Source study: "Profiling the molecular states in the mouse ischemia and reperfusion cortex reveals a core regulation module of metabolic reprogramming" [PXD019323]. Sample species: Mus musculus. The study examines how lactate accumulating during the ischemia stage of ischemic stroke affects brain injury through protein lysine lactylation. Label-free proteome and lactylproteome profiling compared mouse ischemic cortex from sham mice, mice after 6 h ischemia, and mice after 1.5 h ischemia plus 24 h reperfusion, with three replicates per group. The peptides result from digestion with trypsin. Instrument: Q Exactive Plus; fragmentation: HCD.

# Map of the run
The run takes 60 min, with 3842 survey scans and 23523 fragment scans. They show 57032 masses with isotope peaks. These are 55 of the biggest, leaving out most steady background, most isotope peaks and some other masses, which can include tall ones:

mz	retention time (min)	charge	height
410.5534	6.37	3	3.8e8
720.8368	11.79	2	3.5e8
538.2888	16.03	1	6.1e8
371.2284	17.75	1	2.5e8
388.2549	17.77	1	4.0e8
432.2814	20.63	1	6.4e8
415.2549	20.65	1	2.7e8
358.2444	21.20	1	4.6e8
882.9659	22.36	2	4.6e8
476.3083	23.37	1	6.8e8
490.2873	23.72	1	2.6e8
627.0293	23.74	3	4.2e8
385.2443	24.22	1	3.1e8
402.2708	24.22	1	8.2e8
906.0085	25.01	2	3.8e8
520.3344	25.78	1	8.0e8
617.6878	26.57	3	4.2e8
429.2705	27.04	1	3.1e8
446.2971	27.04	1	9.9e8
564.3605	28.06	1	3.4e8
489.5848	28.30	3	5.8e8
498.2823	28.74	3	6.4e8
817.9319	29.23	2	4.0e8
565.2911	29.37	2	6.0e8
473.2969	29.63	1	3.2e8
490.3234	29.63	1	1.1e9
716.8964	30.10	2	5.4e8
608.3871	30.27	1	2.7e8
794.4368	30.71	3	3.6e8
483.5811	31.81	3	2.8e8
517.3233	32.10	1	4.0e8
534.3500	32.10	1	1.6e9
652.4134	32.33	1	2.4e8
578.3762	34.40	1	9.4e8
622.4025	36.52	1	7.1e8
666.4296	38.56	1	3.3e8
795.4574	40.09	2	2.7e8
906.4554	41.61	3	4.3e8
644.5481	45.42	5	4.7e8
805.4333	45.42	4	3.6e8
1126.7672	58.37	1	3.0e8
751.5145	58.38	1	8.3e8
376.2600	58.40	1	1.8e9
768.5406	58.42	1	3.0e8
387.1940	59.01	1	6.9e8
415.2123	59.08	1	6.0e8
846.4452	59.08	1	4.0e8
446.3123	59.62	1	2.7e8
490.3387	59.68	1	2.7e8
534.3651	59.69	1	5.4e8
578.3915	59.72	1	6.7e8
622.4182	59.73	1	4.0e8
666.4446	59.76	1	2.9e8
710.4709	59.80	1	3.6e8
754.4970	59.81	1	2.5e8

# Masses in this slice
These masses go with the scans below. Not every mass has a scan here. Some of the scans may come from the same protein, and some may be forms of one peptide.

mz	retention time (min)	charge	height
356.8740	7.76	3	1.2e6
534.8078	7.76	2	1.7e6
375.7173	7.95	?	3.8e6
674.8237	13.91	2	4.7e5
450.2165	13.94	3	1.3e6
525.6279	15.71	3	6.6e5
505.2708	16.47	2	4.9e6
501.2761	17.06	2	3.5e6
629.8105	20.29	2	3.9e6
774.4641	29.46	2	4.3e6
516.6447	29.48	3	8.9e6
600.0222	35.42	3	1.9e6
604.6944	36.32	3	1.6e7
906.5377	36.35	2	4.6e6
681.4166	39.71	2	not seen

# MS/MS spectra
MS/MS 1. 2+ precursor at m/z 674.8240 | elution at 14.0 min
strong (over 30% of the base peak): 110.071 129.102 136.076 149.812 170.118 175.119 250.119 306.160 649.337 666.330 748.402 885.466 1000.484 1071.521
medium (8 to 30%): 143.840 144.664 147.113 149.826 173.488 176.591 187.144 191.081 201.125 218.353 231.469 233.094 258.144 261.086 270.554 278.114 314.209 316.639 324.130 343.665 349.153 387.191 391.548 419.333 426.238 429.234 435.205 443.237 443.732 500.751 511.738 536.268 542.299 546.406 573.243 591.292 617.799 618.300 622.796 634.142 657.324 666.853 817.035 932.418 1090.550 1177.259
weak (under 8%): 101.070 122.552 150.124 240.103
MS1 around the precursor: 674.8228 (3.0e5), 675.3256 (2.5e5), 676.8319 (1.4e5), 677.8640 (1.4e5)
Putative peptide: NYADHVK[hydroxyisobutyryl]EMR
Conf.: 90%
Alternatives: none found
Peak labels: 110.071 is imm H; 136.076 is imm Y; 175.119 is y1; 250.119 is a2; 261.086 is b2-NH3; 278.114 is b2; 306.160 is y2; 314.209 is internal VK[hydroxyisobutyryl]; 324.130 is internal ADH; 349.153 is b3; 435.205 is y3; 443.237 is y6++; 500.751 is y7++; 536.268 is y8++; 617.799 is y9++; 618.300 is y9++ isotope; 649.337 is y4; 748.402 is y5; 885.466 is y6; 1000.484 is y7; 1071.521 is y8

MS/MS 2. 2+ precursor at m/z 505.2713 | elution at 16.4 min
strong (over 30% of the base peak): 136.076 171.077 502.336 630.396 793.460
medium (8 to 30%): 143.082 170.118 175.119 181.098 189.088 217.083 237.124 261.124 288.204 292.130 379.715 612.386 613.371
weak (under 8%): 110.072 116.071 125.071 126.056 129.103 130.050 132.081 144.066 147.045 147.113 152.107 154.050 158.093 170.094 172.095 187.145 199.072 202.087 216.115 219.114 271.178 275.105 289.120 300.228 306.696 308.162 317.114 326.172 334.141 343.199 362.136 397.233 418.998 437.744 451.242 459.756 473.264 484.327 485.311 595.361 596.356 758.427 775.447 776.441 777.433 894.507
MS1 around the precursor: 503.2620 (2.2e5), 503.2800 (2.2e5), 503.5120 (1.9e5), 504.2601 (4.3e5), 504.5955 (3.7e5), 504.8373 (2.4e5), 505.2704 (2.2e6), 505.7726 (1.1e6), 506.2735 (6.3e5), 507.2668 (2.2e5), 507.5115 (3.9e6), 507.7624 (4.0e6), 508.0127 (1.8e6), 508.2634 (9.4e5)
Putative peptide: DTYQK[hydroxyisobutyryl]LR
Conf.: 90%
Alternatives: none found
Peak labels: 136.076 is imm Y; 158.093 is y1-NH3; 175.119 is y1; 189.088 is a2; 199.072 is b2-H2O; 217.083 is b2; 271.178 is y2-NH3; 288.204 is y2; 292.130 is internal YQ; 343.199 is internal QK[hydroxyisobutyryl]; 362.136 is b3-H2O; 397.233 is y5++; 484.327 is y3-H2O; 485.311 is y3-NH3; 502.336 is y3; 612.386 is y4-H2O; 613.371 is y4-NH3; 630.396 is y4; 793.460 is y5; 894.507 is y6

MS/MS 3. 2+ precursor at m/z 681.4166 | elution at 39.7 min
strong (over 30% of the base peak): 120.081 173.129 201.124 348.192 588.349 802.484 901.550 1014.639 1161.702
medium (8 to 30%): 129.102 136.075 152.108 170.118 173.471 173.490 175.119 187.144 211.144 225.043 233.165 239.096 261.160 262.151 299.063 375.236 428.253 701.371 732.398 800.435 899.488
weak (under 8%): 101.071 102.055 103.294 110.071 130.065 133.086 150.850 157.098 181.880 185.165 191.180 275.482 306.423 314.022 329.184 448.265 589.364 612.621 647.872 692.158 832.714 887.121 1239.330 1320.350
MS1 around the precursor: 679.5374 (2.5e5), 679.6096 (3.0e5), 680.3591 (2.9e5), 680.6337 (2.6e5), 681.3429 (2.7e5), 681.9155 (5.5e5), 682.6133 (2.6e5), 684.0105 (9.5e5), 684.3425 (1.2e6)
Putative peptide: TVFLVK[hydroxyisobutyryl]NVLSR
Conf.: 90%
Alternatives: none found
Peak labels: 120.081 is imm F; 173.129 is a2; 175.119 is y1; 201.124 is b2; 233.165 is internal FL-CO; 261.160 is internal FL; 262.151 is y2; 329.184 is internal K[hydroxyisobutyryl]N; 348.192 is b3; 375.236 is y3; 428.253 is internal VK[hydroxyisobutyryl]N; 588.349 is y5; 802.484 is y6; 901.550 is y7; 1014.639 is y8; 1161.702 is y9

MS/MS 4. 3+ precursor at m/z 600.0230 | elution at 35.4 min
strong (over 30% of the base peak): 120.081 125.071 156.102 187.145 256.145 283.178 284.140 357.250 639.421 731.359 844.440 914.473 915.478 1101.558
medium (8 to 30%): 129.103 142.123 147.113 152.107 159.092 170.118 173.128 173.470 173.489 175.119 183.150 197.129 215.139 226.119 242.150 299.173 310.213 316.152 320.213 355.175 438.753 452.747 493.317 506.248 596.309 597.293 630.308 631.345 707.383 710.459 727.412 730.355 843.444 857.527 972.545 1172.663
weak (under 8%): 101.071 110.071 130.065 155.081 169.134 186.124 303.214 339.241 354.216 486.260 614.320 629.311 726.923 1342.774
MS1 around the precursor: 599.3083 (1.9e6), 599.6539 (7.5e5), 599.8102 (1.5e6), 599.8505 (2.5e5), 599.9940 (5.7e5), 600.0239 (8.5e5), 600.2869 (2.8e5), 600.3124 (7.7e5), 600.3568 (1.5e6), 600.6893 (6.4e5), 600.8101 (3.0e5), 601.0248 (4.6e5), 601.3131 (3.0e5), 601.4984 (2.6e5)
Putative peptide: LTIQGLK[Lactyl]DFAPGKPLK
Conf.: 90%
Alternatives: none found
Peak labels: 101.071 is imm Q; 120.081 is imm F; 129.103 is y1-H2O; 147.113 is y1; 187.145 is a2; 197.129 is b2-H2O; 215.139 is b2; 226.119 is internal APG; 283.178 is internal PGK; 299.173 is internal IQG; 310.213 is b3-H2O; 320.213 is y6++; 339.241 is y3-H2O; 354.216 is internal APGK; 357.250 is y3; 493.317 is internal PGKPL; 639.421 is y6; 710.459 is y7; 726.923 is y13-H2O++; 727.412 is y13-NH3++; 857.527 is y8; 972.545 is y9; 1172.663 is y10; 1342.774 is y12

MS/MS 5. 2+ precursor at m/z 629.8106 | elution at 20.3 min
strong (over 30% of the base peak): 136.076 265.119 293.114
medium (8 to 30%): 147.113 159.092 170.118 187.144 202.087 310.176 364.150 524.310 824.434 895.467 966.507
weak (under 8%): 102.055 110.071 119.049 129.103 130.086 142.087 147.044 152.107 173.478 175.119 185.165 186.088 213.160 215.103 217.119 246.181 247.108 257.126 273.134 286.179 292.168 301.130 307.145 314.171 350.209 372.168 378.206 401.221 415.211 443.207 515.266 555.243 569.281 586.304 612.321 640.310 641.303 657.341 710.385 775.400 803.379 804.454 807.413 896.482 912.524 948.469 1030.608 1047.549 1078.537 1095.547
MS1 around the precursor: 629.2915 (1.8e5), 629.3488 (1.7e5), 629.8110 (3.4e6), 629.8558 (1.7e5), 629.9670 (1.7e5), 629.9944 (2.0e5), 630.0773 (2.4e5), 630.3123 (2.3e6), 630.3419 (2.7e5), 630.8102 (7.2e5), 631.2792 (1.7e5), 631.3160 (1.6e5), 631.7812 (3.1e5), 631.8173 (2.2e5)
Putative peptide: YEAANWK[hydroxyisobutyryl]YK
Conf.: 90%
Alternatives: none found
Peak labels: 102.055 is imm E; 129.103 is y1-H2O; 130.086 is y1-NH3; 136.076 is imm Y; 147.113 is y1; 159.092 is imm W; 186.088 is internal AN; 257.126 is internal AAN; 265.119 is a2; 273.134 is internal NW-CO; 292.168 is y2-H2O; 293.114 is b2; 301.130 is internal NW; 310.176 is y2; 350.209 is internal K[hydroxyisobutyryl]Y-CO; 364.150 is b3; 372.168 is internal ANW; 378.206 is internal K[hydroxyisobutyryl]Y; 401.221 is internal WK[hydroxyisobutyryl]; 443.207 is internal AANW; 524.310 is y3; 586.304 is internal ANWK[hydroxyisobutyryl]; 710.385 is y4; 807.413 is y5-NH3; 824.434 is y5; 895.467 is y6; 966.507 is y7; 1095.547 is y8

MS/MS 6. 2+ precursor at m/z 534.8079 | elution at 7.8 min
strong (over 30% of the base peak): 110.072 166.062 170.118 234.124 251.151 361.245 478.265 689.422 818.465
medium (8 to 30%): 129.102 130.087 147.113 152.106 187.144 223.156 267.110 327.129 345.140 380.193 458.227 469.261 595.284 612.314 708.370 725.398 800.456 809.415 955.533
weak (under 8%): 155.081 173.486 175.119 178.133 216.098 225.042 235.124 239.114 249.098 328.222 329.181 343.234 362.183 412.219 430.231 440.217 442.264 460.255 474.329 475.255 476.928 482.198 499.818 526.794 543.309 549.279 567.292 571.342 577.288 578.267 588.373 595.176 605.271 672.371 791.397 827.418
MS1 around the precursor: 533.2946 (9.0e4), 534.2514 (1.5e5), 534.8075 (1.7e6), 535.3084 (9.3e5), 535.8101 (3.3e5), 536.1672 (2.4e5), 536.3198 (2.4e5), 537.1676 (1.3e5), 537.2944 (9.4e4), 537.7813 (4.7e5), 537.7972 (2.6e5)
Putative peptide: IHETNLK[hydroxyisobutyryl]K
Conf.: 90%
Alternatives: none found
Peak labels: 110.072 is imm H; 129.102 is y1-H2O; 130.087 is y1-NH3; 147.113 is y1; 216.098 is internal TN; 223.156 is a2; 239.114 is internal HE-CO; 249.098 is internal HE-H2O; 251.151 is b2; 267.110 is internal HE; 327.129 is internal ETN-H2O; 328.222 is internal LK[hydroxyisobutyryl]; 329.181 is internal TNL; 343.234 is y2-H2O; 345.140 is internal ETN; 361.245 is y2; 362.183 is b3-H2O; 380.193 is b3; 442.264 is internal NLK[hydroxyisobutyryl]; 458.227 is internal ETNL; 469.261 is y7-H2O++; 474.329 is y3; 478.265 is y7++; 482.198 is internal HETN; 567.292 is a5; 571.342 is y4-NH3; 588.373 is y4; 595.284 is b5; 689.422 is y5; 708.370 is b6; 800.456 is y6-H2O; 818.465 is y6

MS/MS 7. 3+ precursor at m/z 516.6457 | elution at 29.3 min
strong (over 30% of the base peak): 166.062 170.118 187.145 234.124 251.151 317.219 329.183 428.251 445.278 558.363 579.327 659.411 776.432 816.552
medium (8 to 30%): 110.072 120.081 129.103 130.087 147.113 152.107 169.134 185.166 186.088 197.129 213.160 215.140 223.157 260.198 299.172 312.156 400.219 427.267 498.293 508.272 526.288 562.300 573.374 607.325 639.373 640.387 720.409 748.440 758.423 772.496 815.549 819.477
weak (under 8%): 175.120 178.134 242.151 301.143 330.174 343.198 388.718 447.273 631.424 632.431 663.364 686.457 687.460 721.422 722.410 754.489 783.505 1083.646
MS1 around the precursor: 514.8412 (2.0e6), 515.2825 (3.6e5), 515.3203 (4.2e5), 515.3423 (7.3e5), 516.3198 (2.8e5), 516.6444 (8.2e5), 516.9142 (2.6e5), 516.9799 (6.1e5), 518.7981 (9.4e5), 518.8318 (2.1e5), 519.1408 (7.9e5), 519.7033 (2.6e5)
Putative peptide: IHPVDK[hydroxyisobutyryl]LTIQGLK
Conf.: 90%
Alternatives: none found
Peak labels: 110.072 is imm H; 129.103 is y1-H2O; 130.087 is y1-NH3; 147.113 is y1; 223.157 is a2; 251.151 is b2; 260.198 is y2; 299.172 is internal IQG; 312.156 is internal PVD; 317.219 is y3; 343.198 is internal TIQ; 388.718 is b6++; 400.219 is internal TIQG; 427.267 is y4-H2O; 428.251 is y4-NH3; 445.278 is y4; 447.273 is b4; 526.288 is internal PVDK[hydroxyisobutyryl]; 558.363 is y5; 562.300 is b5; 639.373 is internal PVDK[hydroxyisobutyryl]L; 640.387 is y11-H2O++; 659.411 is y6; 748.440 is a6; 754.489 is y7-H2O; 758.423 is b6-H2O; 772.496 is y7; 776.432 is b6; 1083.646 is y9-H2O

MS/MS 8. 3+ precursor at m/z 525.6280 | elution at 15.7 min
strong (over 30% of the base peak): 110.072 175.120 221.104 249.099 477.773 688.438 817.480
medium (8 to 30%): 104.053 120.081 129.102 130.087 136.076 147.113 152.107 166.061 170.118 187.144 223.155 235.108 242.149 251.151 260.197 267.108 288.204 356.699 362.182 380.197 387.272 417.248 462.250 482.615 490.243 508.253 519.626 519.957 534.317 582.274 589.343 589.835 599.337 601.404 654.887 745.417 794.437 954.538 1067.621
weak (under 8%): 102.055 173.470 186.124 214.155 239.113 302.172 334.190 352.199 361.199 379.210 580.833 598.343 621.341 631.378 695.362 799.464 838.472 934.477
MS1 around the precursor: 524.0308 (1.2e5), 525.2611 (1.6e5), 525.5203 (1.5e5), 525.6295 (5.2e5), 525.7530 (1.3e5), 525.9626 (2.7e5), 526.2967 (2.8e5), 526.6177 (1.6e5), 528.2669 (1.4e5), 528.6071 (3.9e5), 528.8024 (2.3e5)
Putative peptide: EHIQLHESK[hydroxyisobutyryl]IVR
Conf.: 90%
Alternatives: none found
Peak labels: 102.055 is a1; 110.072 is imm H; 175.120 is y1; 214.155 is internal IQ-CO; 223.155 is internal HI-CO; 239.113 is a2; 242.149 is internal IQ; 249.099 is b2-H2O; 251.151 is internal HI; 267.108 is b2; 302.172 is internal SK[hydroxyisobutyryl]; 352.199 is a3; 362.182 is b3-H2O; 379.210 is internal HIQ; 380.197 is b3; 387.272 is y3; 477.773 is y7++; 482.615 is y11+++; 490.243 is b4-H2O; 508.253 is b4; 519.626 is p-H2O+++; 519.957 is p-NH3+++; 534.317 is y8++; 589.343 is y9-H2O++; 589.835 is y9-NH3++; 598.343 is y9++; 601.404 is y4; 621.341 is b5; 654.887 is y10++; 688.438 is y5; 799.464 is y6-H2O; 817.480 is y6; 954.538 is y7; 1067.621 is y8

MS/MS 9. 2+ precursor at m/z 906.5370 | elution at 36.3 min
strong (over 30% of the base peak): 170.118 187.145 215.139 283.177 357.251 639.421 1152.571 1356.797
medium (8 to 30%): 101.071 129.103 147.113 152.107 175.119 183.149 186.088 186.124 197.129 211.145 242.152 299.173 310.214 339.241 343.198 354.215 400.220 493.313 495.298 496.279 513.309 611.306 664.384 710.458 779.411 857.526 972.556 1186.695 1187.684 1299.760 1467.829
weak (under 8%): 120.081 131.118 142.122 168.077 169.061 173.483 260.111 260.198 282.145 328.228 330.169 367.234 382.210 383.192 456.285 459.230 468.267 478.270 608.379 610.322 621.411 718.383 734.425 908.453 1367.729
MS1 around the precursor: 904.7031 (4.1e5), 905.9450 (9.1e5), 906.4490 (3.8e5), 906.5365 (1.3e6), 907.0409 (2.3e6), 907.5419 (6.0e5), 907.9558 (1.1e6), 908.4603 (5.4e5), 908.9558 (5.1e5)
Compared with scan 4, this peptide measures about 14.01 Da heavier. Shared peaks include that scan's b2, y1, y3, y6, y7, y8 and y9. Moved by the same mass: that scan's y10 to 1186.695, y12 to 1356.797.
Putative peptide: LTIQGLK[hydroxyisobutyryl]DFAPGKPLK
Conf.: 90%
Alternatives: none found
Peak labels: 101.071 is imm Q; 120.081 is imm F; 129.103 is y1-H2O; 147.113 is y1; 183.149 is internal PL-CO; 186.088 is internal QG; 186.124 is internal GK; 187.145 is a2; 197.129 is b2-H2O; 211.145 is internal PL; 215.139 is b2; 242.152 is internal IQ; 260.198 is y2; 283.177 is internal PGK; 299.173 is internal IQG; 310.214 is b3-H2O; 328.228 is b3; 330.169 is internal K[hydroxyisobutyryl]D; 339.241 is y3-H2O; 343.198 is internal TIQ; 354.215 is internal APGK; 357.251 is y3; 400.220 is internal TIQG; 456.285 is b4; 493.313 is internal PGKPL; 495.298 is b5-H2O; 496.279 is b5-NH3; 513.309 is b5; 608.379 is b6-H2O; 639.421 is y6; 710.458 is y7; 734.425 is y13-NH3++; 857.526 is y8; 972.556 is y9; 1186.695 is y10; 1299.760 is y11; 1356.797 is y12; 1467.829 is y13-NH3

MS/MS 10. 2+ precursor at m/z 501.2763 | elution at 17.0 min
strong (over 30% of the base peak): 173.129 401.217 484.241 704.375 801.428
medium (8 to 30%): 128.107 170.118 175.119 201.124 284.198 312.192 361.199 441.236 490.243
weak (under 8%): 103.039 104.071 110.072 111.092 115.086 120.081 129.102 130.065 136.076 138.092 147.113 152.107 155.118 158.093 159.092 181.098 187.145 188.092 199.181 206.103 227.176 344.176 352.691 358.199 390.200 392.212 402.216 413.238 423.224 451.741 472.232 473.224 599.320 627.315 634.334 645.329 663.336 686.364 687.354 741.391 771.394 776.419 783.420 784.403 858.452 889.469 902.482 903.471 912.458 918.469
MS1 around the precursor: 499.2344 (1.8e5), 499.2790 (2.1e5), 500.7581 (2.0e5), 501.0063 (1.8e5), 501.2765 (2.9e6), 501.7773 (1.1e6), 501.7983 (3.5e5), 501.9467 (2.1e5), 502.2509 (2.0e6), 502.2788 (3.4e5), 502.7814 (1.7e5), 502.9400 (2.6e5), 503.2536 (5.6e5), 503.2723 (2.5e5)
Putative peptide: VTPK[hydroxyisobutyryl]EWR
Conf.: 90%
Alternatives: none found
Peak labels: 158.093 is y1-NH3; 159.092 is imm W; 173.129 is a2; 175.119 is y1; 201.124 is b2; 284.198 is internal PK[hydroxyisobutyryl]-CO; 312.192 is internal PK[hydroxyisobutyryl]; 344.176 is y2-NH3; 352.691 is y4++; 361.199 is y2; 392.212 is y5-H2O++; 401.217 is y5++; 413.238 is internal TPK[hydroxyisobutyryl]; 423.224 is internal PK[hydroxyisobutyryl]E-H2O; 441.236 is internal PK[hydroxyisobutyryl]E; 451.741 is y6++; 472.232 is y3-H2O; 490.243 is y3; 627.315 is internal PK[hydroxyisobutyryl]EW; 686.364 is y4-H2O; 687.354 is y4-NH3; 704.375 is y4; 783.420 is y5-H2O; 784.403 is y5-NH3; 801.428 is y5; 902.482 is y6

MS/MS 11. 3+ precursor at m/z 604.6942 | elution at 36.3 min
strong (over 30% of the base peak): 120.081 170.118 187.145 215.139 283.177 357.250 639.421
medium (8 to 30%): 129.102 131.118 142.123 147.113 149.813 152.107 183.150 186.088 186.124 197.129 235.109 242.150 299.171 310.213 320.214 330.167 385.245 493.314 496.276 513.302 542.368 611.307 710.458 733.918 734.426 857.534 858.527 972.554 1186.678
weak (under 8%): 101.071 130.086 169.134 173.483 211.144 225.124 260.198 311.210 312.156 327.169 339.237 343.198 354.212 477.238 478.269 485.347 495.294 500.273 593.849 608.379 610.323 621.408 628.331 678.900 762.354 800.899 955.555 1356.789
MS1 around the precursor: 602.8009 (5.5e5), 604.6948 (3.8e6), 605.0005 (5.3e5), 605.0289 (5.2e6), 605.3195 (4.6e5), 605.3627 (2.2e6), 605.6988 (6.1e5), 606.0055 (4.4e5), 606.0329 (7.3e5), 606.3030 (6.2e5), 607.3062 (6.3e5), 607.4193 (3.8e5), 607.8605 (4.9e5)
Same neutral mass as scan 9, in a different charge state and at about the same time. The peaks in common include that scan's y2, y3, y6, y7, y8, y9, y10 and y12.
Putative peptide: LTIQGLK[hydroxyisobutyryl]DFAPGKPLK
Conf.: 90%
Alternatives: none found
Peak labels: 101.071 is imm Q; 120.081 is imm F; 129.102 is y1-H2O; 130.086 is y1-NH3; 147.113 is y1; 183.150 is internal PL-CO; 186.088 is internal QG; 186.124 is internal GK; 187.145 is a2; 197.129 is b2-H2O; 211.144 is internal PL; 215.139 is b2; 242.150 is internal IQ; 260.198 is y2; 283.177 is internal PGK; 299.171 is internal IQG; 310.213 is b3-H2O; 320.214 is y6++; 330.167 is internal K[hydroxyisobutyryl]D; 339.237 is y3-H2O; 343.198 is internal TIQ; 354.212 is internal APGK; 357.250 is y3; 385.245 is internal GLK[hydroxyisobutyryl]; 477.238 is internal K[hydroxyisobutyryl]DF; 485.347 is y4; 493.314 is internal PGKPL; 495.294 is b5-H2O; 496.276 is b5-NH3; 500.273 is internal GLK[hydroxyisobutyryl]D; 513.302 is b5; 542.368 is y5; 593.849 is y10++; 608.379 is b6-H2O; 639.421 is y6; 678.900 is y12++; 710.458 is y7; 733.918 is y13-H2O++; 734.426 is y13-H2O++ isotope; 857.534 is y8; 955.555 is b8; 972.554 is y9; 1186.678 is y10; 1356.789 is y12

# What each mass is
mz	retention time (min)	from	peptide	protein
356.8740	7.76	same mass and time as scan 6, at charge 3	IHETNLK[hydroxyisobutyryl]K	Aco2
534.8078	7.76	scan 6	IHETNLK[hydroxyisobutyryl]K	Aco2
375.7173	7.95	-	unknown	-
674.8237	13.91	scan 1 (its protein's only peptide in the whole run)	NYADHVK[hydroxyisobutyryl]EMR	Fahd1 (rests on one peptide)
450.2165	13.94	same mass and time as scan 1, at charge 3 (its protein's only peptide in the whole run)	NYADHVK[hydroxyisobutyryl]EMR	Fahd1 (rests on one peptide)
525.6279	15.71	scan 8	EHIQLHESK[hydroxyisobutyryl]IVR	Agl
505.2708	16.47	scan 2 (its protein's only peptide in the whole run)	DTYQK[hydroxyisobutyryl]LR	Cd9 (rests on one peptide)
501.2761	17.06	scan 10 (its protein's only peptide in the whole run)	VTPK[hydroxyisobutyryl]EWR	Cox7b (rests on one peptide)
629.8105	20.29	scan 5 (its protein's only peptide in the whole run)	YEAANWK[hydroxyisobutyryl]YK	Psma6 (rests on one peptide)
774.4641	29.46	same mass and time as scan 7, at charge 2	IHPVDK[hydroxyisobutyryl]LTIQGLK	Aco2
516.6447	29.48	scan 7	IHPVDK[hydroxyisobutyryl]LTIQGLK	Aco2
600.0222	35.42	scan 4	LTIQGLK[Lactyl]DFAPGKPLK	Aco2
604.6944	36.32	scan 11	LTIQGLK[hydroxyisobutyryl]DFAPGKPLK	Aco2
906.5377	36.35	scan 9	LTIQGLK[hydroxyisobutyryl]DFAPGKPLK	Aco2
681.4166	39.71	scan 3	TVFLVK[hydroxyisobutyryl]NVLSR	Agl

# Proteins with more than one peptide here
- Scans 3 and 8: 2 peptides of Glycogen debranching enzyme (Agl, F8VPN4). These scans cover residues 808-819 and 1477-1487 of its 1532 residues.
- Scans 4, 6, 7, 9 and 11: 3 peptides of Aconitate hydratase, mitochondrial (Aco2, Q99KI0). These scans cover residues 694-701 and 718-739 of its 780 residues.